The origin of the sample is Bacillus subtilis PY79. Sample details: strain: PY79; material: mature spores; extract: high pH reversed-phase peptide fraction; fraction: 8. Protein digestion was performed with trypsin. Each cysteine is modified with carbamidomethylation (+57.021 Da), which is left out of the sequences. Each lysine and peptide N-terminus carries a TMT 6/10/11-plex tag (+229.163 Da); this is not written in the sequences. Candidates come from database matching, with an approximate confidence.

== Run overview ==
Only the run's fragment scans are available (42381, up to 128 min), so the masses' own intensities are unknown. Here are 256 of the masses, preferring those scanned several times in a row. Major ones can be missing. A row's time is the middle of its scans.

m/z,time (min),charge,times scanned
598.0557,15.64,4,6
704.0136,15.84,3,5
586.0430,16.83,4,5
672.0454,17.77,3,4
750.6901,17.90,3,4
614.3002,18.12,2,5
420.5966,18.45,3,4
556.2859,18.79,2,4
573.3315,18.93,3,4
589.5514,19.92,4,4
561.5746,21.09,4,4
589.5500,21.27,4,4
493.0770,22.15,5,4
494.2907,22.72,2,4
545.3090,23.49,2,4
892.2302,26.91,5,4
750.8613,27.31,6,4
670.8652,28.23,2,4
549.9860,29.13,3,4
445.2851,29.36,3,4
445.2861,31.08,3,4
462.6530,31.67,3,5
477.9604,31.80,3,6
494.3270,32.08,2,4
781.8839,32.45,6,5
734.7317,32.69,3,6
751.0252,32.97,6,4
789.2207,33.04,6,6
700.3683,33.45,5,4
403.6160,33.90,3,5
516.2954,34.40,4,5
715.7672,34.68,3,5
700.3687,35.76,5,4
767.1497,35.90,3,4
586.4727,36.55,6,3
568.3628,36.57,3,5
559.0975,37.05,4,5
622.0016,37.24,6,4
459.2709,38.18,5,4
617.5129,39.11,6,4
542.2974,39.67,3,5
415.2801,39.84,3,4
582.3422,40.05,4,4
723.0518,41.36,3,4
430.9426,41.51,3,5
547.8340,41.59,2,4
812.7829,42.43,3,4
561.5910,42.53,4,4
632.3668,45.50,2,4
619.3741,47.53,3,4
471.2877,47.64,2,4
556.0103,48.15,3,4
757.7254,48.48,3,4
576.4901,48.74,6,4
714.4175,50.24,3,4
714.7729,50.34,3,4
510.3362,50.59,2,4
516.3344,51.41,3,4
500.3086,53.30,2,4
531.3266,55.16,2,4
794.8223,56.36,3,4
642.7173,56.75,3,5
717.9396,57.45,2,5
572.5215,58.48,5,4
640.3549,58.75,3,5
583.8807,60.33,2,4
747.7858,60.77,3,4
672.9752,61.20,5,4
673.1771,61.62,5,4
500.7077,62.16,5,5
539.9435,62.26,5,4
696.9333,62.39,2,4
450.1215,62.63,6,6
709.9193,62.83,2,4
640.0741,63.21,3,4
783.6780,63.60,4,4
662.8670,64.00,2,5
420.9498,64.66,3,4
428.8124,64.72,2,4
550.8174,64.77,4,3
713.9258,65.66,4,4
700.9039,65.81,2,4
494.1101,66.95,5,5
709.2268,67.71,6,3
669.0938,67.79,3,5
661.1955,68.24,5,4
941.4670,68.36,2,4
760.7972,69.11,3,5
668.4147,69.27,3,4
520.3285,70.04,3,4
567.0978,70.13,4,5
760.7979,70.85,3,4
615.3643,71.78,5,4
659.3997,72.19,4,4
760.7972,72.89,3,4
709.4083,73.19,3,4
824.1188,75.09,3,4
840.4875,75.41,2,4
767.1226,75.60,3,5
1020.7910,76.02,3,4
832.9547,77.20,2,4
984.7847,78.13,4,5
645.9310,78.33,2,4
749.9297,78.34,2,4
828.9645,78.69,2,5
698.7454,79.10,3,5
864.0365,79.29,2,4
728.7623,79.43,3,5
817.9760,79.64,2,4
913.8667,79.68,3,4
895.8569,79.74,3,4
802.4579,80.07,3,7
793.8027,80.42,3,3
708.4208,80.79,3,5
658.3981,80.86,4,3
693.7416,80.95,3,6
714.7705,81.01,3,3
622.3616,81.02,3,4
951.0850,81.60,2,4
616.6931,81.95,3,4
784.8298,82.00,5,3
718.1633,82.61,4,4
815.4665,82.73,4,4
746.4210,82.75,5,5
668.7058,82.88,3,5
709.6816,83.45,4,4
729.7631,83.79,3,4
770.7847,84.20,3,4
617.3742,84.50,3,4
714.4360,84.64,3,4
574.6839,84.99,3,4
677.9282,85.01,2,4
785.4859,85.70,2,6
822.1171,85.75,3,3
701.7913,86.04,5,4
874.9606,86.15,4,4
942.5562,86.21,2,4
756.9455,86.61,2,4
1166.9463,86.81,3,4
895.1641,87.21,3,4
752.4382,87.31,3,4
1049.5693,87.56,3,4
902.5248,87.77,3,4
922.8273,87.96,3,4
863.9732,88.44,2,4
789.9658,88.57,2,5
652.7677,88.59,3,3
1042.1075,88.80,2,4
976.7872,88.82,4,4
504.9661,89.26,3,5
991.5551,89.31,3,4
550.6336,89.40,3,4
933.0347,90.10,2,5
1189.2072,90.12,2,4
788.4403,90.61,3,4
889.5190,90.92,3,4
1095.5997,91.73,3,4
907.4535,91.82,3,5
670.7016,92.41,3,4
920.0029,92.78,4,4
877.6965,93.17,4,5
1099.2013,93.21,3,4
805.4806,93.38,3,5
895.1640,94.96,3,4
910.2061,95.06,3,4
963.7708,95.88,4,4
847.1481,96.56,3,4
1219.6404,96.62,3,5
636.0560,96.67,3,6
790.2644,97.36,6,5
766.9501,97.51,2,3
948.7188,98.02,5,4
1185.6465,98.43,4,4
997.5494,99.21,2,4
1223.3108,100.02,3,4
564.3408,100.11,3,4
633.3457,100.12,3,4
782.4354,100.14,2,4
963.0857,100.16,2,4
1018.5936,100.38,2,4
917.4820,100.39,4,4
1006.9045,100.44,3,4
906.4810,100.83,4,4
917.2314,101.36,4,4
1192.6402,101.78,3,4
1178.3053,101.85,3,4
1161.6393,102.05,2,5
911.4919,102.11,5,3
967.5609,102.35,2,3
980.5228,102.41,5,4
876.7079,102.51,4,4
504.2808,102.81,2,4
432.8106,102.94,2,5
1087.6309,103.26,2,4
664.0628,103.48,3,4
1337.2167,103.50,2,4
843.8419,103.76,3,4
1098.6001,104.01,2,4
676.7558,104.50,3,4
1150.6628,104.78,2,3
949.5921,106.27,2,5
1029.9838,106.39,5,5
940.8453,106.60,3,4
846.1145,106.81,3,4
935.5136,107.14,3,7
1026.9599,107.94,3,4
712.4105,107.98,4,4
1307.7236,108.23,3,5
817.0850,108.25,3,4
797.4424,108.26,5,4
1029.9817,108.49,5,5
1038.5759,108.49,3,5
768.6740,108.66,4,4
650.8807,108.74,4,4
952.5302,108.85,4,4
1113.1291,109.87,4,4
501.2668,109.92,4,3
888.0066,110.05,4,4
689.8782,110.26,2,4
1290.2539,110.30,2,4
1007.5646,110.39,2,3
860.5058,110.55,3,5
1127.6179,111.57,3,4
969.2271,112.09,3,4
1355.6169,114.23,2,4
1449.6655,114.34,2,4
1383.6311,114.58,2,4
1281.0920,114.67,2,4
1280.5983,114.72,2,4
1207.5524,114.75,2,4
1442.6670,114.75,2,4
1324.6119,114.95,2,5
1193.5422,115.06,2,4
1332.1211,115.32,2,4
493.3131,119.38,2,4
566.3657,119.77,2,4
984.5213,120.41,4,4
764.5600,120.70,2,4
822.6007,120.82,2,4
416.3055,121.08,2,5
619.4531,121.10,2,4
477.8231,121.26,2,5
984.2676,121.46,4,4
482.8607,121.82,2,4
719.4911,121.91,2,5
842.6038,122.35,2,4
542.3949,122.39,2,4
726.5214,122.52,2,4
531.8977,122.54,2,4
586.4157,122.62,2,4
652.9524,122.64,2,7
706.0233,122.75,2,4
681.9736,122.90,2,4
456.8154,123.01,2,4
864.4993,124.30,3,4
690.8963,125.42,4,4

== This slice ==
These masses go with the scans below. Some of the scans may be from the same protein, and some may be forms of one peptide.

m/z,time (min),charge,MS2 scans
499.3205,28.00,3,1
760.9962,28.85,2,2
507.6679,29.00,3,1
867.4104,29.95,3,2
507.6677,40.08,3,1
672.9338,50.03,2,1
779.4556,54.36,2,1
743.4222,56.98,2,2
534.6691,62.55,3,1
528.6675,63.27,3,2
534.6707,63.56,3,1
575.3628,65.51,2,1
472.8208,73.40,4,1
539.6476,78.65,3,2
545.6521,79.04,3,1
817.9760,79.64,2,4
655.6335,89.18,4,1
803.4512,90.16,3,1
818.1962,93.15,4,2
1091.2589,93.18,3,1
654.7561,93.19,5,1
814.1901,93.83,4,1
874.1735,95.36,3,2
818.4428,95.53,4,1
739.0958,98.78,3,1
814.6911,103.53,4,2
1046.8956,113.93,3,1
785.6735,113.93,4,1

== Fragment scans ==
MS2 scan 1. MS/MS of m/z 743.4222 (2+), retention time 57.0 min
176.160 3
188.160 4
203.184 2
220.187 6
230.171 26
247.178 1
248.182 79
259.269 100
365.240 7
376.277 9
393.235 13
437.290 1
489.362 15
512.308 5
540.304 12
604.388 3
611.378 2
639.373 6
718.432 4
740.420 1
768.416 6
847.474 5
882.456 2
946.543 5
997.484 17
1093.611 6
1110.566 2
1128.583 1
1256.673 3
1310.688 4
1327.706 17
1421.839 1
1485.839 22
Peak identities: 376.277 is y1 +K, 489.362 is y2 +I, 604.388 is y3 +D, 718.432 is y4 +N, 847.474 is y5 +E, 946.543 is y6 +V, 1093.611 is y7 +F, 393.235 is b1 +Y, 540.304 is b2 +F, 639.373 is b3 +V, 768.416 is b4 +E, 882.456 is b5 +N, 997.484 is b6 +D, 1110.566 is b7 +I, 365.240 is a1, 512.308 is a2, 611.378 is a3, 740.420 is a4, 1485.839 is prec, 230.171 is tag ion
Peptide matches: {"YFVENDIK": "confident"}
Source protein: Glucose 1-dehydrogenase (gdh, P12310)

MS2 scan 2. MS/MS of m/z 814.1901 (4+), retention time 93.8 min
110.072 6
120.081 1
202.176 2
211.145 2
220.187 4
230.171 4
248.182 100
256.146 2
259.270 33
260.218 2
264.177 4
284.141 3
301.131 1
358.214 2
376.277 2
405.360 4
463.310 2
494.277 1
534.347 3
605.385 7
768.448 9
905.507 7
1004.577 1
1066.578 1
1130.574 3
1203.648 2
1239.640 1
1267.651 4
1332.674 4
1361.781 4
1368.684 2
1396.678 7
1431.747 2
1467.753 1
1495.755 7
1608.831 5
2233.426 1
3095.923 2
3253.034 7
Peak identities: 376.277 is y1 +K, 463.310 is y2 +S, 534.347 is y3 +A, 605.385 is y4 +A, 768.448 is y5 +Y, 905.507 is y6 +H, 1004.577 is y7 +V, 1361.781 is y10 +PLF, 494.277 is y7-NH3^2+, 110.072 is imm H, 120.081 is imm F, 230.171 is tag ion
Peptide matches: {"GNVINMSSVHEVIPWPLFVHYAASK": "fairly confident"}
Source protein: Glucose 1-dehydrogenase (gdh, P12310)

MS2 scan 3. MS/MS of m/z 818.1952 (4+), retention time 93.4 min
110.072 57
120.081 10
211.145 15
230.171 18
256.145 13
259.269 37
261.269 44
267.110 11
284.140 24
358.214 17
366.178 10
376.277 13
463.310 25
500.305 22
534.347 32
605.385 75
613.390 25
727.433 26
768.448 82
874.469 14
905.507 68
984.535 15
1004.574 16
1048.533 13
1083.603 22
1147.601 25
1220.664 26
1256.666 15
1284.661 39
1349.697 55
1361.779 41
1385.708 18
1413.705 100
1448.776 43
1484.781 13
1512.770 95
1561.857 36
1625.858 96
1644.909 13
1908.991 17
Relative to scan 2, the neutral mass is about 16.02 Da heavier. Recurring here: scan 2's y1, y2, y3, y4, y5, y6, y7 and y10.
Peak identities: 376.277 is y1 +K, 463.310 is y2 +S, 534.347 is y3 +A, 605.385 is y4 +A, 768.448 is y5 +Y, 905.507 is y6 +H, 1004.574 is y7 +V, 1361.779 is y10 +PLF, 1644.909 is y12 +PW, 500.305 is b3 +GNV, 613.390 is b4 +I, 727.433 is b5 +N, 874.469 is b6 +M[Oxidation], 1048.533 is b8 +SS, 1147.601 is b9 +V, 1284.661 is b10 +H, 1413.705 is b11 +E, 1512.770 is b12 +V, 1625.858 is b13 +I, 1908.991 is b15 +PW, 984.535 is b8-CH4SO, 1083.603 is b9-CH4SO, 1220.664 is b10-CH4SO, 1448.776 is b12-CH4SO, 1561.857 is b13-CH4SO, 1256.666 is a10, 1385.708 is a11, 1484.781 is a12, 211.145 is int. IP, 256.145 is int. PW-CO, 267.110 is int. HE, 284.140 is int. PW, 358.214 is int. PLF, 366.178 is int. VHE, 110.072 is imm H, 120.081 is imm F, 230.171 is tag ion
Peptide matches: {"GNVINM[Oxidation]SSVHEVIPWPLFVHYAASK": "confident"}
Source protein: Glucose 1-dehydrogenase (gdh, P12310)

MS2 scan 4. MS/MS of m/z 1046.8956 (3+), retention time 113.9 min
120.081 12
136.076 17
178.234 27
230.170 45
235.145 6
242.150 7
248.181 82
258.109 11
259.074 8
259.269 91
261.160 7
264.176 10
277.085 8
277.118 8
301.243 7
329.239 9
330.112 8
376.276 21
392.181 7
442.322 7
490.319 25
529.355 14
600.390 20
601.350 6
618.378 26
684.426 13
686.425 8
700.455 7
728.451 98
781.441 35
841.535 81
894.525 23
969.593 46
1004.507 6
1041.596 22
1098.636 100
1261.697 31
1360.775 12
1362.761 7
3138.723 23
Peak identities: 376.276 is y1 +K, 490.319 is y2 +N, 618.378 is y3 +Q, 781.441 is y4 +Y, 894.525 is y5 +L, 1041.596 is y6 +F, 329.239 is b1 +V, 442.322 is b2 +L, 529.355 is b3 +S, 600.390 is b4 +A, 728.451 is b5 +Q, 841.535 is b6 +I, 969.593 is b7 +Q, 1098.636 is b8 +E, 1261.697 is b9 +Y, 1360.775 is b10 +V, 601.350 is y3-NH3, 301.243 is a1, 700.455 is a5, 242.150 is int. QI, 258.109 is int. QE, 259.074 is int. EM[Oxidation]-H2O, 261.160 is int. IF, 277.085 is int. EM[Oxidation], 277.118 is int. FE, 392.181 is int. EYV, 120.081 is imm F, 136.076 is imm Y, 230.170 is tag ion
Peptide matches: {"VLSAQIQEYVEM[Oxidation]AFEIFLYQNK at M+1": "confident"}
Source protein: Spore coat protein F-like protein YhcQ (yhcQ, P54601)

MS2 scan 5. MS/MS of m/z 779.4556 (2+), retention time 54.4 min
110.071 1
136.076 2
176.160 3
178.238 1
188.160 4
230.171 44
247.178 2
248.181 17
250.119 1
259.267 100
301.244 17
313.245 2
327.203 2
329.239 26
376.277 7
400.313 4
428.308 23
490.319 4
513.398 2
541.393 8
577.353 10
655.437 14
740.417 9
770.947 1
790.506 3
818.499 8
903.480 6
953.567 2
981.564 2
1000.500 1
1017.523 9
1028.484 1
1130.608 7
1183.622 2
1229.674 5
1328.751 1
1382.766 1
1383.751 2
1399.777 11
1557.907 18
Peak identities: 376.277 is y1 +K, 490.319 is y2 +N, 577.353 is y3 +S, 740.417 is y4 +Y, 903.480 is y5 +Y, 1017.523 is y6 +N, 1130.608 is y7 +I, 1229.674 is y8 +V, 329.239 is b1 +V, 428.308 is b2 +V, 541.393 is b3 +I, 655.437 is b4 +N, 818.499 is b5 +Y, 981.564 is b6 +Y, 1000.500 is y6-NH3, 301.244 is a1, 400.313 is a2, 513.398 is a3, 790.506 is a5, 953.567 is a6, 770.947 is prec-NH3^2+, 1557.907 is prec, 327.203 is int. VIN, 136.076 is imm Y, 230.171 is tag ion
Peptide matches: {"VVINYYSNK": "confident"}
Source protein: Glucose 1-dehydrogenase (gdh, P12310)

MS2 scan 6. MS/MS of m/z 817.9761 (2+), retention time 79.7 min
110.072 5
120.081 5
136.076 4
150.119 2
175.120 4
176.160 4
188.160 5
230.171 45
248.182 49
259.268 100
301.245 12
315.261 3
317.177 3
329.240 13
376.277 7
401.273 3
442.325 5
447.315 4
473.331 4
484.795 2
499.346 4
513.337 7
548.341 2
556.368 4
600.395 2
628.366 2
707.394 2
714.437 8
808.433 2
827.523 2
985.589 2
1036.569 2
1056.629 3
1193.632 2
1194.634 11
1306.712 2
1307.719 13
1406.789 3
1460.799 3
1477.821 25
Peak identities: 175.120 is y1 +R, 707.394 is y7, 808.433 is y8 +T, 1193.632 is y12, 1306.712 is y13 +I, 329.240 is b1 +V, 442.325 is b2 +I, 499.346 is b3 +G, 600.395 is b4 +T, 714.437 is b5 +N, 827.523 is b6 +L, 985.589 is b8 +TG, 1056.629 is b9 +A, 301.245 is a1, 120.081 is imm F, 230.171 is tag ion
Peptide matches: {"VIGTNLTGAFLGSR": "confident"}
Source protein: Glucose 1-dehydrogenase (gdh, P12310)

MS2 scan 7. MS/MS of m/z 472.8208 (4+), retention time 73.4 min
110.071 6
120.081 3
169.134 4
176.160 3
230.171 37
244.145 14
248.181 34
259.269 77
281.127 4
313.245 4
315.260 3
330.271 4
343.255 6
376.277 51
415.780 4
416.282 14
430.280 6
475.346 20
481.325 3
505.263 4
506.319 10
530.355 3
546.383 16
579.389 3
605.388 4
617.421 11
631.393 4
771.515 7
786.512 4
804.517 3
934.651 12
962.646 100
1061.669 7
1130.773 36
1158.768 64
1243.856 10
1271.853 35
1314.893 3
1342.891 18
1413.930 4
Peak identities: 376.277 is y1 +K, 475.346 is y2 +V, 546.383 is y3 +A, 617.421 is y4 +A, 343.255 is b1 +I, 506.319 is b2 +Y, 605.388 is b3 +V, 962.646 is b4 +K, 530.355 is b5^2+ +P, 1158.768 is b6 +V, 1271.853 is b7 +L, 1342.891 is b8 +A, 1413.930 is b9 +A, 315.260 is a1, 934.651 is a4, 1130.773 is a6, 1243.856 is a7, 1314.893 is a8, 230.171 is tag ion
Peptide matches: {"IYVKPVLAAVK": "confident"}
Source protein: Phosphoribosylformylglycinamidine cyclo-ligase (purM, P12043)

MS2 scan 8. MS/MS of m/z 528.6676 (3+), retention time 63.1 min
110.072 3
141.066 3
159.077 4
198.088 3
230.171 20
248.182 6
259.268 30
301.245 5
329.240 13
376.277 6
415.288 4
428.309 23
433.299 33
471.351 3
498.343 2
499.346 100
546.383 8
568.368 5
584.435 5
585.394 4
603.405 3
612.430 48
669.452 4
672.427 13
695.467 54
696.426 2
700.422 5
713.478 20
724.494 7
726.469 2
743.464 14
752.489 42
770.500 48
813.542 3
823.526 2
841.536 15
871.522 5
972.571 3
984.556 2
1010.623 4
Peak identities: 376.277 is y1 +K, 433.299 is y2 +G, 546.383 is y3 +L, 603.405 is y4 +G, 672.427 is y5 +S[Dehydrated], 743.464 is y6 +A, 871.522 is y8 +GA, 972.571 is y9 +T, 329.240 is b1 +V, 428.309 is b2 +V, 499.346 is b3 +A, 612.430 is b4 +I, 713.478 is b5 +T, 770.500 is b6 +G, 841.536 is b7 +A, 415.288 is y2-H2O, 585.394 is y4-H2O, 695.467 is b5-H2O, 752.489 is b6-H2O, 823.526 is b7-H2O, 301.245 is a1, 471.351 is a3, 584.435 is a4, 813.542 is a7, 141.066 is int. AS[Dehydrated], 159.077 is int. TG, 198.088 is int. AS[Dehydrated]G, 230.171 is tag ion
Peptide matches: {"VVAITGAAS[Dehydrated]GLGK": "fairly confident"}
Source protein: Glucose 1-dehydrogenase (gdh, P12310)

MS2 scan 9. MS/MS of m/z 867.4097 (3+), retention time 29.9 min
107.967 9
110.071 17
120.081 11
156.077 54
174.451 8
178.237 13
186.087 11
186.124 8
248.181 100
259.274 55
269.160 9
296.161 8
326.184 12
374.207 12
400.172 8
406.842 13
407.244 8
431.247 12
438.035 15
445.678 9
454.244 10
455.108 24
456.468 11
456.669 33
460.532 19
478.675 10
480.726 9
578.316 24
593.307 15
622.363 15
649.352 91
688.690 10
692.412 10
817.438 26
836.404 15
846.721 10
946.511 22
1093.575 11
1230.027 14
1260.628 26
Peak identities: 156.077 is y1 +H, 269.160 is y2 +L, 326.184 is y3 +G, 454.244 is y4 +Q, 431.247 is b2 +NS, 578.316 is b3 +F, 649.352 is b4 +A, 817.438 is b6 +PA, 836.404 is y9-CH4SO, 296.161 is int. PPT, 110.071 is imm H, 120.081 is imm F
Peptide matches: {"NSFAPAQGQM[Oxidation]PPTQGGM[Oxidation]GQQGLH": "fairly confident"}
Source protein: Spore coat protein F-like protein YhcQ (yhcQ, P54601)

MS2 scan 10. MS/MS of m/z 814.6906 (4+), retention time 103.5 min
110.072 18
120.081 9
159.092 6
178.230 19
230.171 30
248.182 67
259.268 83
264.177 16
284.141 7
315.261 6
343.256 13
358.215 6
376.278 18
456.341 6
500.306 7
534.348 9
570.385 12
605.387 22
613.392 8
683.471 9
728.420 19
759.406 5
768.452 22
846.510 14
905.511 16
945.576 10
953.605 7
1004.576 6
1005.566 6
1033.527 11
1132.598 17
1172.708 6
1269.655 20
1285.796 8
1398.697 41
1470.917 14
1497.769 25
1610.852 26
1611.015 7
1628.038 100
Peak identities: 376.278 is y1 +K, 534.348 is y3 +AS, 605.387 is y4 +A, 768.452 is y5 +Y, 905.511 is y6 +H, 1004.576 is y7 +V, 500.306 is b3 +GNV, 613.392 is b4 +I, 728.420 is b5 +N[Deamidated], 1033.527 is b8 +MSS, 1132.598 is b9 +V, 1269.655 is b10 +H, 1398.697 is b11 +E, 1497.769 is b12 +V, 1610.852 is b13 +I, 358.215 is int. PLF, 110.072 is imm H, 120.081 is imm F, 159.092 is imm W, 230.171 is tag ion
Peptide matches: {"GNVIN[Deamidated]MSSVHEVIPWPLFVHYAASK at M+1": "fairly confident"}
Source protein: Glucose 1-dehydrogenase (gdh, P12310)

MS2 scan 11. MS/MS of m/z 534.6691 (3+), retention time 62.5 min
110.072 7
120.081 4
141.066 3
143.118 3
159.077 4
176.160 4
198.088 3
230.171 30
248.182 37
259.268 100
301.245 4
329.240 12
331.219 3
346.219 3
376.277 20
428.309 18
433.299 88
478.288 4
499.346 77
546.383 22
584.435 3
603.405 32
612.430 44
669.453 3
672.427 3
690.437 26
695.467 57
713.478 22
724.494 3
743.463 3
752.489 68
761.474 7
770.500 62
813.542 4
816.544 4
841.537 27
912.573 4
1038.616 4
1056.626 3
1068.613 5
Compared with scan 8, this peptide measures about 18.00 Da heavier. The peaks in common include scan 8's b4, b5, b6, b7, y1, y2, y3 and y4. Moved by the same mass: that scan's y5 to 690.437, y6 to 761.474.
Peak identities: 376.277 is y1 +K, 433.299 is y2 +G, 546.383 is y3 +L, 603.405 is y4 +G, 690.437 is y5 +S, 761.474 is y6 +A, 329.240 is b1 +V, 428.309 is b2 +V, 499.346 is b3 +A, 612.430 is b4 +I, 713.478 is b5 +T, 770.500 is b6 +G, 841.537 is b7 +A, 912.573 is b8 +A, 1056.626 is b10 +SG, 672.427 is y5-H2O, 743.463 is y6-H2O, 695.467 is b5-H2O, 752.489 is b6-H2O, 1038.616 is b10-H2O, 301.245 is a1, 584.435 is a4, 813.542 is a7, 141.066 is int. TG-H2O, 159.077 is int. TG, 230.171 is tag ion
Peptide matches: {"VVAITGAASGLGK": "confident"}
Source protein: Glucose 1-dehydrogenase (gdh, P12310)

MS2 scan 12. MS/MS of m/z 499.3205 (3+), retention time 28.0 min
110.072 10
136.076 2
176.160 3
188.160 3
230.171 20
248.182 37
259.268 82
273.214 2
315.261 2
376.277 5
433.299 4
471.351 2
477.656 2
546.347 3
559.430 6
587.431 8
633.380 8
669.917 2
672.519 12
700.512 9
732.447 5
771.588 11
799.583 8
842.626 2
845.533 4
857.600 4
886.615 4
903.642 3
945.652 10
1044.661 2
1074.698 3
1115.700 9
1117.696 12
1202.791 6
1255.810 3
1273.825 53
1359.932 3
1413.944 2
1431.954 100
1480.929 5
Peak identities: 376.277 is y1 +K, 587.431 is b1 +K, 700.512 is b2 +I, 799.583 is b3 +V, 886.615 is b4 +S, 546.347 is y3-CH4SO, 633.380 is y4-CH4SO, 732.447 is y5-CH4SO, 845.533 is y6-CH4SO, 559.430 is a1, 672.519 is a2, 771.588 is a3, 230.171 is tag ion
Peptide matches: {"KIVSSM[Oxidation]K": "fairly confident"}
Source protein: Sensor histidine kinase DesK (desK, O34757)

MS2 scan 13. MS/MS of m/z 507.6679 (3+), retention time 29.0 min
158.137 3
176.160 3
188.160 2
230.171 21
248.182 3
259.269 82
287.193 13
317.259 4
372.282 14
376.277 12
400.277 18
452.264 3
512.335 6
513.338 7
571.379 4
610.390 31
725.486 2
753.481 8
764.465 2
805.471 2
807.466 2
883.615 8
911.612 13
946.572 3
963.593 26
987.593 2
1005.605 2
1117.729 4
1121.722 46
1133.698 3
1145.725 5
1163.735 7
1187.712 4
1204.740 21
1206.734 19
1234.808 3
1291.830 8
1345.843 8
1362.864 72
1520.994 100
Peak identities: 376.277 is y1 +K, 513.338 is y2 +H, 610.390 is y3 +P, 1121.722 is y6 +PGK, 1234.808 is y7 +I, 287.193 is b1 +G, 400.277 is b2 +I, 911.612 is b5 +PGK, 1145.725 is b7 +PH, 372.282 is a2, 883.615 is a5, 1117.729 is a7, 1520.994 is prec, 230.171 is tag ion
Peptide matches: {"GIPGKPHK": "confident"}
Source protein: Spore coat protein F-like protein YhcQ (yhcQ, P54601)

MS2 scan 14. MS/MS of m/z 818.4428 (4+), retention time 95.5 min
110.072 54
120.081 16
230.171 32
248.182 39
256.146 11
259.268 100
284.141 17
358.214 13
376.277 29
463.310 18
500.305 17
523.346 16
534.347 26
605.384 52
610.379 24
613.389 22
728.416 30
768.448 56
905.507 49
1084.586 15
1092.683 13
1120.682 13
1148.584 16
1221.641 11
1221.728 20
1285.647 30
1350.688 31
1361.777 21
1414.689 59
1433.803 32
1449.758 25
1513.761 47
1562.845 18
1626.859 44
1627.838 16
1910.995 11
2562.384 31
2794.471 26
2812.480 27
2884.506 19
Against scan 3, this peptide measures about 0.99 Da heavier. The peaks in common include that scan's b4, y1, y2, y3, y4, y5, y6 and y10. Moved by the same mass: scan 3's b5 to 728.416, b9 to 1148.584, b10 to 1285.647, b11 to 1414.689, b12 to 1513.761.
Peak identities: 376.277 is y1 +K, 463.310 is y2 +S, 534.347 is y3 +A, 605.384 is y4 +A, 768.448 is y5 +Y, 905.507 is y6 +H, 1361.777 is y10, 500.305 is b3 +GNV, 613.389 is b4 +I, 728.416 is b5 +N[Deamidated], 1148.584 is b9, 1285.647 is b10 +H, 1414.689 is b11 +E, 1513.761 is b12 +V, 1084.586 is b9-CH4SO, 1221.641 is b10-CH4SO, 1350.688 is b11-CH4SO, 1449.758 is b12-CH4SO, 1562.845 is b13-CH4SO, 256.146 is int. PW-CO, 284.141 is int. PW, 358.214 is int. PLF, 110.072 is imm H, 120.081 is imm F, 230.171 is tag ion
Peptide matches: {"GNVIN[Deamidated]M[Oxidation]SSVHEVIPWPLFVHYAASK": "confident"}
Source protein: Glucose 1-dehydrogenase (gdh, P12310)

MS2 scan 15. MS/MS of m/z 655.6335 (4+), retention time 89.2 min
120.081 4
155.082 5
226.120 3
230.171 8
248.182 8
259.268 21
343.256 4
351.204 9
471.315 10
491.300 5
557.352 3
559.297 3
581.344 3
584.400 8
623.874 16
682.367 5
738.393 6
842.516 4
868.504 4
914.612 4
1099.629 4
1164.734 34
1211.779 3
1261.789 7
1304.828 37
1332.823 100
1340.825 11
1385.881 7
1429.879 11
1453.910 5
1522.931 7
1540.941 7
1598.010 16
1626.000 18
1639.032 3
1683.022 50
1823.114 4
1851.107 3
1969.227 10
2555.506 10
Peak identities: 559.297 is y7, 557.352 is b3 +VLD, 914.612 is b4 +K, 1211.779 is b7 +PIS, 1340.825 is b8 +E, 1453.910 is b9 +L, 1540.941 is b10 +S, 868.504 is y10-CH4SO, 1522.931 is b10-H2O, 120.081 is imm F, 230.171 is tag ion
Peptide matches: {"VLDKPISELSFLM[Oxidation]IGAGGAAR": "fairly confident"}
Source protein: Shikimate dehydrogenase (NADP(+)) (aroE, P54374)

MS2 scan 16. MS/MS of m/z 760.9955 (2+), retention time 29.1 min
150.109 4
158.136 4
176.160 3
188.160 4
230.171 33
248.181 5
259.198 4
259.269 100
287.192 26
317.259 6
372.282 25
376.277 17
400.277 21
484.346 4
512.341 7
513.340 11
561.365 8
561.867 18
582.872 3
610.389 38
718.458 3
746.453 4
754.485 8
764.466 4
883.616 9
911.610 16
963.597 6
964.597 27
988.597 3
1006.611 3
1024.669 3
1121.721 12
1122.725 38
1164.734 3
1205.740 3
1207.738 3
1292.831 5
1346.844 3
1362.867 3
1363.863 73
Same neutral mass as scan 13, in a different charge state and at about the same time. The peaks in common include scan 13's b1, b2, b5, y1, y2, y3 and y6.
Peak identities: 376.277 is y1 +K, 513.340 is y2 +H, 610.389 is y3 +P, 1024.669 is y5 +GK, 1121.721 is y6 +P, 561.365 is y6^2+, 287.192 is b1 +G, 400.277 is b2 +I, 911.610 is b5 +PGK, 259.198 is a1, 372.282 is a2, 883.616 is a5, 512.341 is int. PGK, 746.453 is int. PGKPH, 230.171 is tag ion
Peptide matches: {"GIPGKPHK": "confident"}
Source protein: Spore coat protein F-like protein YhcQ (yhcQ, P54601)

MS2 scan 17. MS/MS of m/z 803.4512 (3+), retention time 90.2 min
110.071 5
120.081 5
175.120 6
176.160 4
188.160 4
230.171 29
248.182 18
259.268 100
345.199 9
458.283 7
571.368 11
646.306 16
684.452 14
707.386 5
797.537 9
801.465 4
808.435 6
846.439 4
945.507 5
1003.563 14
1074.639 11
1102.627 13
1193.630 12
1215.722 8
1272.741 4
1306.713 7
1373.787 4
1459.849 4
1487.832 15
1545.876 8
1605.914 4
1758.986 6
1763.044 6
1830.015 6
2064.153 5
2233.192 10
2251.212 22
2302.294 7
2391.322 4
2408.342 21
Compared with scan 6, the neutral mass is about 773.39 Da heavier. Shared peaks include scan 6's y1, y7, y8, y12 and y13. Moved by the same mass: that scan's b1 to 1102.627 (b5 here), b2 to 1215.722 (b6 here), b3 to 1272.741 (b7 here), b4 to 1373.787 (b8 here), b5 to 1487.832 (b9 here).
Peak identities: 175.120 is y1 +R, 707.386 is y7, 808.435 is y8 +T, 1193.630 is y12, 1306.713 is y13 +I, 1763.044 is y15 +KV, 2064.153 is y17 +WD, 345.199 is b1 +D, 646.306 is b3 +WD, 1003.563 is b4 +K, 1102.627 is b5 +V, 1215.722 is b6 +I, 1272.741 is b7 +G, 1373.787 is b8 +T, 1487.832 is b9 +N, 1758.986 is b12 +LTG, 1830.015 is b13 +A, 1074.639 is a5, 2408.342 is prec, 120.081 is imm F, 230.171 is tag ion
Peptide matches: {"DWDKVIGTNLTGAFLGSR": "confident"}
Source protein: Glucose 1-dehydrogenase (gdh, P12310)

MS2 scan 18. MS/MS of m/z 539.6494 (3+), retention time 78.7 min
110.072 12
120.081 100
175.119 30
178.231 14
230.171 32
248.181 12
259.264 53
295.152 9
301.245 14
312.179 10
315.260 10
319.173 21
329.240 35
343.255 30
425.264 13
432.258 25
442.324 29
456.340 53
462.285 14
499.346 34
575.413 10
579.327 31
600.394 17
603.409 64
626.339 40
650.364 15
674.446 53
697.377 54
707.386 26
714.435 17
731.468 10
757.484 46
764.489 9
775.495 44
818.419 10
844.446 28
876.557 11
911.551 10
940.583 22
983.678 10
Compared with scan 6, the neutral mass is about 18.01 Da lighter. The peaks in common include that scan's b1, b2, b3, b4, b5, y1 and y7.
Peak identities: 175.119 is y1 +R, 319.173 is y3 +GS, 432.258 is y4 +L, 579.327 is y5 +F, 650.364 is y6 +A, 707.386 is y7 +G, 329.240 is b1 +V, 442.324 is b2 +I, 499.346 is b3 +G, 600.394 is b4 +T, 714.435 is b5 +N, 301.245 is a1, 120.081 is imm F, 230.171 is tag ion
Peptide matches: {"VIGTNLT[Dehydrated]GAFLGSR": "fairly confident"}
Source protein: Glucose 1-dehydrogenase (gdh, P12310)

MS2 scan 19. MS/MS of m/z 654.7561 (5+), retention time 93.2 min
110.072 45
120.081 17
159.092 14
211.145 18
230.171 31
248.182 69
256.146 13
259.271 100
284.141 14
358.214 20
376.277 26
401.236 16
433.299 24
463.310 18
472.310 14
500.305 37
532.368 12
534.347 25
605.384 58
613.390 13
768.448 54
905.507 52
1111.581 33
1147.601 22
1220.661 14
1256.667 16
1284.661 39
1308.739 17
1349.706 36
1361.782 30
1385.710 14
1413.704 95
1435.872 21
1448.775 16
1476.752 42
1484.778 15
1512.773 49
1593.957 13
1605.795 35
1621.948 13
The same neutral mass as scan 3, at another charge and at about the same time. The peaks in common include scan 3's b12, y1, y2, y3, y4, y5, y6 and y10.
Peak identities: 376.277 is y1 +K, 463.310 is y2 +S, 534.347 is y3 +A, 605.384 is y4 +A, 768.448 is y5 +Y, 905.507 is y6 +H, 1361.782 is y10, 401.236 is b2 +GN, 500.305 is b3 +V, 613.390 is b4 +I, 1147.601 is b9, 1284.661 is b10 +H, 1413.704 is b11 +E, 1512.773 is b12 +V, 1220.661 is b10-CH4SO, 1349.706 is b11-CH4SO, 1448.775 is b12-CH4SO, 472.310 is a3, 1256.667 is a10, 1385.710 is a11, 1484.778 is a12, 211.145 is int. IP, 256.146 is int. PW-CO, 284.141 is int. PW, 358.214 is int. PLF, 110.072 is imm H, 120.081 is imm F, 159.092 is imm W, 230.171 is tag ion
Peptide matches: {"GNVINM[Oxidation]SSVHEVIPWPLFVHYAASK": "confident"}
Source protein: Glucose 1-dehydrogenase (gdh, P12310)

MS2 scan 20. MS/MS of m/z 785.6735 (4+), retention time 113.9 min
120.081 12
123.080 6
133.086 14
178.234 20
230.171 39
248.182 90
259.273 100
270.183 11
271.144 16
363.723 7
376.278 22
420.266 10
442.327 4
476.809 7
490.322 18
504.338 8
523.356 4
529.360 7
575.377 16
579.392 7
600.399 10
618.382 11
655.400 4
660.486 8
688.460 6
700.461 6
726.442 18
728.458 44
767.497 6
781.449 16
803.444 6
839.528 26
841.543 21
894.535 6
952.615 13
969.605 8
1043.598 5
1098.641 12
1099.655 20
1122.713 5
Peak identities: 376.278 is y1 +K, 490.322 is y2 +N, 618.382 is y3 +Q, 781.449 is y4 +Y, 894.535 is y5 +L, 442.327 is b2 +VL, 529.360 is b3 +S, 600.399 is b4 +A, 728.458 is b5 +Q, 841.543 is b6 +I, 969.605 is b7 +Q, 1098.641 is b8 +E, 700.461 is a5, 120.081 is imm F, 230.171 is tag ion
Peptide matches: {"VLSAQIQEYVEM[Oxidation]AFEIFLYQNK at M+2": "confident"}
Source protein: Spore coat protein F-like protein YhcQ (yhcQ, P54601)

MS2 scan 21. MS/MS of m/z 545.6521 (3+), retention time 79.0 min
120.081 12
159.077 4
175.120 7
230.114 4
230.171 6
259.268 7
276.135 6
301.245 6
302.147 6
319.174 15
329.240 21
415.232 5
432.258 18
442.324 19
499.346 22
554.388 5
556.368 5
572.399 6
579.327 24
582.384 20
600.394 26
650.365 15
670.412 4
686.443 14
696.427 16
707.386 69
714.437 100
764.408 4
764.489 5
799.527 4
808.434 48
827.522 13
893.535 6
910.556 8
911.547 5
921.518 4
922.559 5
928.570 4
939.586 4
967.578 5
The same neutral mass as scan 6, at another charge. The peaks in common include scan 6's b2, b3, b4, b5, b6, y1, y7 and y8.
Peak identities: 175.120 is y1 +R, 319.174 is y3 +GS, 432.258 is y4 +L, 579.327 is y5 +F, 650.365 is y6 +A, 707.386 is y7 +G, 808.434 is y8 +T, 921.518 is y9 +L, 329.240 is b1 +V, 442.324 is b2 +I, 499.346 is b3 +G, 600.394 is b4 +T, 714.437 is b5 +N, 827.522 is b6 +L, 928.570 is b7 +T, 302.147 is y3-NH3, 415.232 is y4-NH3, 582.384 is b4-H2O, 696.427 is b5-H2O, 910.556 is b7-H2O, 911.547 is b7-NH3, 967.578 is b8-H2O, 301.245 is a1, 572.399 is a4, 686.443 is a5, 799.527 is a6, 159.077 is int. GT, 230.114 is int. TGA, 276.135 is int. GAF, 120.081 is imm F, 230.171 is tag ion
Peptide matches: {"VIGTNLTGAFLGSR": "confident"}
Source protein: Glucose 1-dehydrogenase (gdh, P12310)

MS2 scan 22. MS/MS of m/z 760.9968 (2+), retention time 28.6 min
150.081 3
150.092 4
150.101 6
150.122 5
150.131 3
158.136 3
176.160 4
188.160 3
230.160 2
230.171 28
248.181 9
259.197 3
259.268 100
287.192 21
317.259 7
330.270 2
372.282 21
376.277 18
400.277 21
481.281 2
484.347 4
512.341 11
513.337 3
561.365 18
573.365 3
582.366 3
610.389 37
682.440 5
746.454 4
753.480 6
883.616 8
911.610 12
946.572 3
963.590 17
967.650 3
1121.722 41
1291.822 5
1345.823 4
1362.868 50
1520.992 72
Same precursor as scan 16. Recurring here: that scan's b1, b2, b5, y1, y2, y3, y6 and y6^2+.
Peak identities: 376.277 is y1 +K, 513.337 is y2 +H, 610.389 is y3 +P, 967.650 is y4 +K, 1121.722 is y6 +PG, 561.365 is y6^2+, 287.192 is b1 +G, 400.277 is b2 +I, 911.610 is b5 +PGK, 573.365 is b7^2+ +PH, 259.197 is a1, 372.282 is a2, 883.616 is a5, 1520.992 is prec, 512.341 is int. PGK, 746.454 is int. PGKPH, 230.171 is tag ion
Peptide matches: {"GIPGKPHK": "confident"}
Source protein: Spore coat protein F-like protein YhcQ (yhcQ, P54601)

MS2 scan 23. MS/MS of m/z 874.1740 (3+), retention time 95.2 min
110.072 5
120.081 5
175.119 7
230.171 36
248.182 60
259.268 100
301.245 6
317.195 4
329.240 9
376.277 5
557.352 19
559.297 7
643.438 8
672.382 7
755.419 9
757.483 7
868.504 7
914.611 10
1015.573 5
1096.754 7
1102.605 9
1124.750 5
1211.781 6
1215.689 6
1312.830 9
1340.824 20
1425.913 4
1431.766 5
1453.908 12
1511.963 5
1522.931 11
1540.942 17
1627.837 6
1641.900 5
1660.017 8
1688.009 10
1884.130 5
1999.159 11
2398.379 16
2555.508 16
Peak identities: 175.119 is y1 +R, 317.195 is y3 +AA, 559.297 is y7, 672.382 is y8 +I, 329.240 is b1 +V, 557.352 is b3 +LD, 914.611 is b4 +K, 1124.750 is b6 +PI, 1211.781 is b7 +S, 1340.824 is b8 +E, 1453.908 is b9 +L, 1540.942 is b10 +S, 1688.009 is b11 +F, 755.419 is y9-CH4SO, 868.504 is y10-CH4SO, 1015.573 is y11-CH4SO, 1102.605 is y12-CH4SO, 1215.689 is y13-CH4SO, 1431.766 is y15-CH4SO, 1641.900 is y17-CH4SO, 1999.159 is y18-CH4SO, 1522.931 is b10-H2O, 1884.130 is b13-CH4SO, 301.245 is a1, 1096.754 is a6, 1312.830 is a8, 1425.913 is a9, 1660.017 is a11, 120.081 is imm F, 230.171 is tag ion
Peptide matches: {"VLDKPISELSFLM[Oxidation]IGAGGAAR at M+1": "confident"}
Source protein: Shikimate dehydrogenase (NADP(+)) (aroE, P54374)

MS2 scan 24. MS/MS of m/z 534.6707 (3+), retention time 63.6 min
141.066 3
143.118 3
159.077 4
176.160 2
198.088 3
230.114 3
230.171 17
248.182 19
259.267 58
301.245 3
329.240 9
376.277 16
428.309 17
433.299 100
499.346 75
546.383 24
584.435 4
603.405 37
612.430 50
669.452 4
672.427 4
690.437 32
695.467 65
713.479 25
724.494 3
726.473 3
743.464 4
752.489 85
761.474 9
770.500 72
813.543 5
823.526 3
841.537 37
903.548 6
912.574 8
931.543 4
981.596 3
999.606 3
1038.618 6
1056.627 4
The same precursor as scan 11. The peaks in common include scan 11's b8, b10, y1, y2, y3, y4, y5 and y6.
Peak identities: 376.277 is y1 +K, 433.299 is y2 +G, 546.383 is y3 +L, 603.405 is y4 +G, 690.437 is y5 +S, 761.474 is y6 +A, 329.240 is b1 +V, 428.309 is b2 +V, 499.346 is b3 +A, 612.430 is b4 +I, 713.479 is b5 +T, 770.500 is b6 +G, 841.537 is b7 +A, 912.574 is b8 +A, 999.606 is b9 +S, 1056.627 is b10 +G, 672.427 is y5-H2O, 743.464 is y6-H2O, 695.467 is b5-H2O, 752.489 is b6-H2O, 823.526 is b7-H2O, 981.596 is b9-H2O, 1038.618 is b10-H2O, 301.245 is a1, 584.435 is a4, 813.543 is a7, 141.066 is int. TG-H2O, 159.077 is int. TG, 230.114 is int. TGA, 230.171 is tag ion
Peptide matches: {"VVAITGAASGLGK": "confident"}
Source protein: Glucose 1-dehydrogenase (gdh, P12310)

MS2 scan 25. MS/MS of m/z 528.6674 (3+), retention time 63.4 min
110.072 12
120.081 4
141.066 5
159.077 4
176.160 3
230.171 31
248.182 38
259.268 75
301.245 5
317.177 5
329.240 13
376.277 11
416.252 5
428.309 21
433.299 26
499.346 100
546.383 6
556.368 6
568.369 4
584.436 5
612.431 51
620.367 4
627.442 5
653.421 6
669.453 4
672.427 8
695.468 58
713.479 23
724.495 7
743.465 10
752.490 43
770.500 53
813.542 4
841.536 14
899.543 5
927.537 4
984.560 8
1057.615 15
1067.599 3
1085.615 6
Same precursor as scan 8 and at about the same time. The peaks in common include scan 8's b5, b6, b7, y1, y2, y3, y5 and y6.
Peak identities: 376.277 is y1 +K, 433.299 is y2 +G, 546.383 is y3 +L, 672.427 is y5 +S[Dehydrated]G, 743.465 is y6 +A, 329.240 is b1 +V, 428.309 is b2 +V, 499.346 is b3 +A, 612.431 is b4 +I, 713.479 is b5 +T, 770.500 is b6 +G, 841.536 is b7 +A, 695.468 is b5-H2O, 752.490 is b6-H2O, 301.245 is a1, 584.436 is a4, 813.542 is a7, 141.066 is int. AS[Dehydrated], 159.077 is int. TG, 230.171 is tag ion
Peptide matches: {"VVAITGAAS[Dehydrated]GLGK": "leaning"}
Source protein: Glucose 1-dehydrogenase (gdh, P12310), if the peptide is right

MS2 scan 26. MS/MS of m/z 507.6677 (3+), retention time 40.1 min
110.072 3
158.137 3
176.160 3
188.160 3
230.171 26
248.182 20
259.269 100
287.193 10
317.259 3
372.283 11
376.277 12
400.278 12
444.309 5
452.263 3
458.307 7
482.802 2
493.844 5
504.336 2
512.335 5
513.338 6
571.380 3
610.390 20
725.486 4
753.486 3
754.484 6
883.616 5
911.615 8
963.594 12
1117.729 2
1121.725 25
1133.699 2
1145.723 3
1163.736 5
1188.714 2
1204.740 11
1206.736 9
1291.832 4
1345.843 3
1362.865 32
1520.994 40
Same precursor as scan 13, but 11 min later. Recurring here: that scan's b1, b2, b5, b7, y1, y2, y3 and y6.
Peak identities: 376.277 is y1 +K, 513.338 is y2 +H, 610.390 is y3 +P, 1121.725 is y6 +PGK, 287.193 is b1 +G, 400.278 is b2 +I, 911.615 is b5 +PGK, 1145.723 is b7 +PH, 372.283 is a2, 883.616 is a5, 1117.729 is a7, 1520.994 is prec, 110.072 is imm H, 230.171 is tag ion
Peptide matches: {"GIPGKPHK": "confident"}
Source protein: Spore coat protein F-like protein YhcQ (yhcQ, P54601)

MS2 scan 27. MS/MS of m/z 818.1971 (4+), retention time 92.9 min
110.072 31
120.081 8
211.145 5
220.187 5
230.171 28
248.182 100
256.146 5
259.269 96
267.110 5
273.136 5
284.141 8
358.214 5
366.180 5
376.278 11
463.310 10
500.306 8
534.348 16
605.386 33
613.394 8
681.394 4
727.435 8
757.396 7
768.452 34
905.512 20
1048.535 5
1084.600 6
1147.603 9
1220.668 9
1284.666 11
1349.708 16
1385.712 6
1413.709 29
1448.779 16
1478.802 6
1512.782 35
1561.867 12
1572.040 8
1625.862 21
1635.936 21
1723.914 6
The same precursor as scan 3 and at about the same time. The peaks in common include that scan's b12, b13, y1, y2, y3, y4, y5 and y6.
Peak identities: 376.278 is y1 +K, 463.310 is y2 +S, 534.348 is y3 +A, 605.386 is y4 +A, 768.452 is y5 +Y, 905.512 is y6 +H, 681.394 is y10^2+, 500.306 is b3 +GNV, 613.394 is b4 +I, 727.435 is b5 +N, 1048.535 is b8 +M[Oxidation]SS, 1147.603 is b9 +V, 1284.666 is b10 +H, 1413.709 is b11 +E, 1512.782 is b12 +V, 1625.862 is b13 +I, 1220.668 is b10-CH4SO, 1349.708 is b11-CH4SO, 1448.779 is b12-CH4SO, 1561.867 is b13-CH4SO, 1385.712 is a11, 211.145 is int. IP, 256.146 is int. PW-CO, 267.110 is int. HE, 284.141 is int. PW, 358.214 is int. PLF, 366.180 is int. VHE, 110.072 is imm H, 120.081 is imm F, 230.171 is tag ion
Peptide matches: {"GNVINM[Oxidation]SSVHEVIPWPLFVHYAASK": "confident"}
Source protein: Glucose 1-dehydrogenase (gdh, P12310)

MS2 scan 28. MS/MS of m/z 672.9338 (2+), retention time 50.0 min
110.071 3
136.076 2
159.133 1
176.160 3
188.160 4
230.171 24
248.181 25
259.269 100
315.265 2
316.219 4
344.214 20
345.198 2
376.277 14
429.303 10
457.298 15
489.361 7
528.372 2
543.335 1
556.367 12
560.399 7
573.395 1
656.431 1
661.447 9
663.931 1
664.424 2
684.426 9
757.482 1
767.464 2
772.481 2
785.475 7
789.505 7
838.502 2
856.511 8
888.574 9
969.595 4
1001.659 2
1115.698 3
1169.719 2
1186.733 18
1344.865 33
Peak identities: 376.277 is y1 +K, 489.361 is y2 +I, 560.399 is y3 +A, 661.447 is y4 +T, 789.505 is y5 +Q, 888.574 is y6 +V, 1001.659 is y7 +I, 344.214 is b1 +N, 457.298 is b2 +I, 556.367 is b3 +V, 684.426 is b4 +Q, 785.475 is b5 +T, 856.511 is b6 +A, 969.595 is b7 +I, 772.481 is y5-NH3, 767.464 is b5-H2O, 838.502 is b6-H2O, 316.219 is a1, 429.303 is a2, 528.372 is a3, 656.431 is a4, 757.482 is a5, 663.931 is prec-H2O^2+, 664.424 is prec-NH3^2+, 1344.865 is prec, 230.171 is tag ion
Peptide matches: {"NIVQTAIK": "confident"}
Source protein: Glucose 1-dehydrogenase (gdh, P12310)

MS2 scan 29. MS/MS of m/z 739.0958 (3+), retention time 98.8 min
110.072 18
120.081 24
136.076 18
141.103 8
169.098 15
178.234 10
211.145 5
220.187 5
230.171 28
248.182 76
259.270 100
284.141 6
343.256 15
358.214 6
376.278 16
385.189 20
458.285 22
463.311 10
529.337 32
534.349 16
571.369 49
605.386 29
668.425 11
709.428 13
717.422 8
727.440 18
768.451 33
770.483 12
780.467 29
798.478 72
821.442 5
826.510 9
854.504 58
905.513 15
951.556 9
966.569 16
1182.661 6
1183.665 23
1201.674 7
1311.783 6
Against scan 2, this peptide measures about 1038.47 Da lighter. Recurring here: that scan's y1, y2, y3, y4, y5 and y6.
Peak identities: 376.278 is y1 +K, 463.311 is y2 +S, 534.349 is y3 +A, 605.386 is y4 +A, 768.451 is y5 +Y, 905.513 is y6 +H, 458.285 is b2 +EV, 571.369 is b3 +I, 668.425 is b4 +P, 854.504 is b5 +W, 951.556 is b6 +P, 826.510 is a5, 358.214 is int. PLF, 110.072 is imm H, 120.081 is imm F, 136.076 is imm Y, 230.171 is tag ion
Peptide matches: {"EVIPWPLFVHYAASK": "confident"}
Source protein: Glucose 1-dehydrogenase (gdh, P12310)

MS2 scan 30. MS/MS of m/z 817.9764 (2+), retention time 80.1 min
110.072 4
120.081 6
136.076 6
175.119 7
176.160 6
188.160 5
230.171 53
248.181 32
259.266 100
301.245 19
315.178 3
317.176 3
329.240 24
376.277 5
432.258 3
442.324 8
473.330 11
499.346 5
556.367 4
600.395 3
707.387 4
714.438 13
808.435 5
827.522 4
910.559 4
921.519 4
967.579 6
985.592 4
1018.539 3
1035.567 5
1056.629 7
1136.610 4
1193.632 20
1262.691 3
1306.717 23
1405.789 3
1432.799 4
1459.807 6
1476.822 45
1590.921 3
Same precursor as scan 6 and at about the same time. The peaks in common include that scan's b6, b8, b9, y1, y7, y8, y12 and y13.
Peak identities: 175.119 is y1 +R, 432.258 is y4 +LGS, 707.387 is y7 +GAF, 808.435 is y8 +T, 921.519 is y9 +L, 1035.567 is y10 +N, 1136.610 is y11 +T, 1193.632 is y12 +G, 1306.717 is y13 +I, 329.240 is b1 +V, 442.324 is b2 +I, 499.346 is b3 +G, 600.395 is b4 +T, 714.438 is b5 +N, 827.522 is b6 +L, 985.592 is b8 +TG, 1056.629 is b9 +A, 1018.539 is y10-NH3, 910.559 is b7-H2O, 967.579 is b8-H2O, 301.245 is a1, 120.081 is imm F, 230.171 is tag ion
Peptide matches: {"VIGTNLTGAFLGSR": "confident"}
Source protein: Glucose 1-dehydrogenase (gdh, P12310)

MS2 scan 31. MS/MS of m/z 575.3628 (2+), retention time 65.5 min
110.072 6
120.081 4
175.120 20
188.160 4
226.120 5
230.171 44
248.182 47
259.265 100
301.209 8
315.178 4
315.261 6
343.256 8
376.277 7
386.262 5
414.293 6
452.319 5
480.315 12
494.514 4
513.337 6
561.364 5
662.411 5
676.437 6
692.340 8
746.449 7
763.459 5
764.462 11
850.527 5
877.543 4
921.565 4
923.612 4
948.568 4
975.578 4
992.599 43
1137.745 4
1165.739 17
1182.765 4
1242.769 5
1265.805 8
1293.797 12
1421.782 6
Peak identities: 175.120 is y1 +R, 301.209 is b1 +A, 414.293 is b2 +I, 561.364 is b3 +F, 662.411 is b4 +T, 763.459 is b5 +T, 120.081 is imm F, 230.171 is tag ion
Peptide matches: {"AIFTTIVR": "fairly confident"}
Source protein: Shikimate dehydrogenase (NADP(+)) (aroE, P54374)

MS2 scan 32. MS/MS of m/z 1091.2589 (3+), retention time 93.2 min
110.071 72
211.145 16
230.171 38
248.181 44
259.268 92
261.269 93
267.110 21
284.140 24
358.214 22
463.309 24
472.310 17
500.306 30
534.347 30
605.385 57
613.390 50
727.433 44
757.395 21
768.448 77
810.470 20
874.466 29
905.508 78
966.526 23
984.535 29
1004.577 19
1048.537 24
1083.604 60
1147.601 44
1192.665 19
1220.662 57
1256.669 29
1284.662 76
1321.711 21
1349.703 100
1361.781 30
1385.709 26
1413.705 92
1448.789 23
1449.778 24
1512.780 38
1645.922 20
Peak identities: 463.309 is y2 +SK, 534.347 is y3 +A, 605.385 is y4 +A, 768.448 is y5 +Y, 905.508 is y6 +H, 1004.577 is y7 +V, 1361.781 is y10 +PLF, 500.306 is b3 +GNV, 613.390 is b4 +I, 727.433 is b5 +N, 874.466 is b6 +M[Oxidation], 1048.537 is b8 +SS, 1147.601 is b9 +V, 1284.662 is b10 +H, 1413.705 is b11 +E, 1512.780 is b12 +V, 810.470 is b6-CH4SO, 984.535 is b8-CH4SO, 1083.604 is b9-CH4SO, 1220.662 is b10-CH4SO, 1349.703 is b11-CH4SO, 472.310 is a3, 1256.669 is a10, 1385.709 is a11, 211.145 is int. IP, 267.110 is int. HE, 284.140 is int. PW, 358.214 is int. PLF, 110.071 is imm H, 230.171 is tag ion
Peptide matches: {"GNVINM[Oxidation]SSVHEVIPWPLFVHYAASK at M+2": "confident"}
Source protein: Glucose 1-dehydrogenase (gdh, P12310)

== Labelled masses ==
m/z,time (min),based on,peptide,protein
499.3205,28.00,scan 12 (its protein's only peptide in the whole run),KIVSSM[Oxidation]K,desK (rests on one peptide)
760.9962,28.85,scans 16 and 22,GIPGKPHK,yhcQ
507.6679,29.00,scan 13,GIPGKPHK,yhcQ
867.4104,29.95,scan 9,NSFAPAQGQM[Oxidation]PPTQGGM[Oxidation]GQQGLH,yhcQ
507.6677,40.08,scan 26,GIPGKPHK,yhcQ
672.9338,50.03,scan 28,NIVQTAIK,gdh
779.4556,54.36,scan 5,VVINYYSNK,gdh
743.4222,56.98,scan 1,YFVENDIK,gdh
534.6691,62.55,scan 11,VVAITGAASGLGK,gdh
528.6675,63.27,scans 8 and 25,VVAITGAAS[Dehydrated]GLGK,gdh
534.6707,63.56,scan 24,VVAITGAASGLGK,gdh
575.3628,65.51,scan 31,AIFTTIVR,aroE
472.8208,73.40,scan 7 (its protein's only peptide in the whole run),IYVKPVLAAVK,purM (rests on one peptide)
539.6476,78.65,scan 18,VIGTNLT[Dehydrated]GAFLGSR,gdh
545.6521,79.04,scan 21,VIGTNLTGAFLGSR,gdh
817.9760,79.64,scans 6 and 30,VIGTNLTGAFLGSR,gdh
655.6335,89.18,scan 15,VLDKPISELSFLM[Oxidation]IGAGGAAR,aroE
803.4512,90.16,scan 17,DWDKVIGTNLTGAFLGSR,gdh
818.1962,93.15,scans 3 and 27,GNVINM[Oxidation]SSVHEVIPWPLFVHYAASK,gdh
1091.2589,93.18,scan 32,GNVINM[Oxidation]SSVHEVIPWPLFVHYAASK at M+2,gdh
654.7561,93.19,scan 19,GNVINM[Oxidation]SSVHEVIPWPLFVHYAASK,gdh
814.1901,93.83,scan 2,GNVINMSSVHEVIPWPLFVHYAASK,gdh
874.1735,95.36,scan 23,VLDKPISELSFLM[Oxidation]IGAGGAAR at M+1,aroE
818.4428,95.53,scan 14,GNVIN[Deamidated]M[Oxidation]SSVHEVIPWPLFVHYAASK,gdh
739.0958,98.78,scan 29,EVIPWPLFVHYAASK,gdh
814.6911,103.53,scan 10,GNVIN[Deamidated]MSSVHEVIPWPLFVHYAASK at M+1,gdh
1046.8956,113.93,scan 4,VLSAQIQEYVEM[Oxidation]AFEIFLYQNK at M+1,yhcQ
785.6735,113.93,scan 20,VLSAQIQEYVEM[Oxidation]AFEIFLYQNK at M+2,yhcQ

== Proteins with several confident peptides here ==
- Scans 1, 2, 3, 5, 6, 8, 10, 11, 14, 17, 18, 19, 21, 24, 27, 28, 29, 30 and 32: 8 peptides of Glucose 1-dehydrogenase (gdh, P12310). These scans cover residues 9-21, 34-42, 74-81, 108-125 and 130-162 of its 261 residues. Scan 25 may belong here too.
- Scans 4, 9, 13, 16, 20, 22 and 26: 3 peptides of Spore coat protein F-like protein YhcQ (yhcQ, P54601). These scans cover residues 15-22, 155-176 and 195-217 of its 217 residues.
- Scans 15, 23 and 31: 2 peptides of Shikimate dehydrogenase (NADP(+)) (aroE, P54374). These scans cover residues 113-141 of its 280 residues.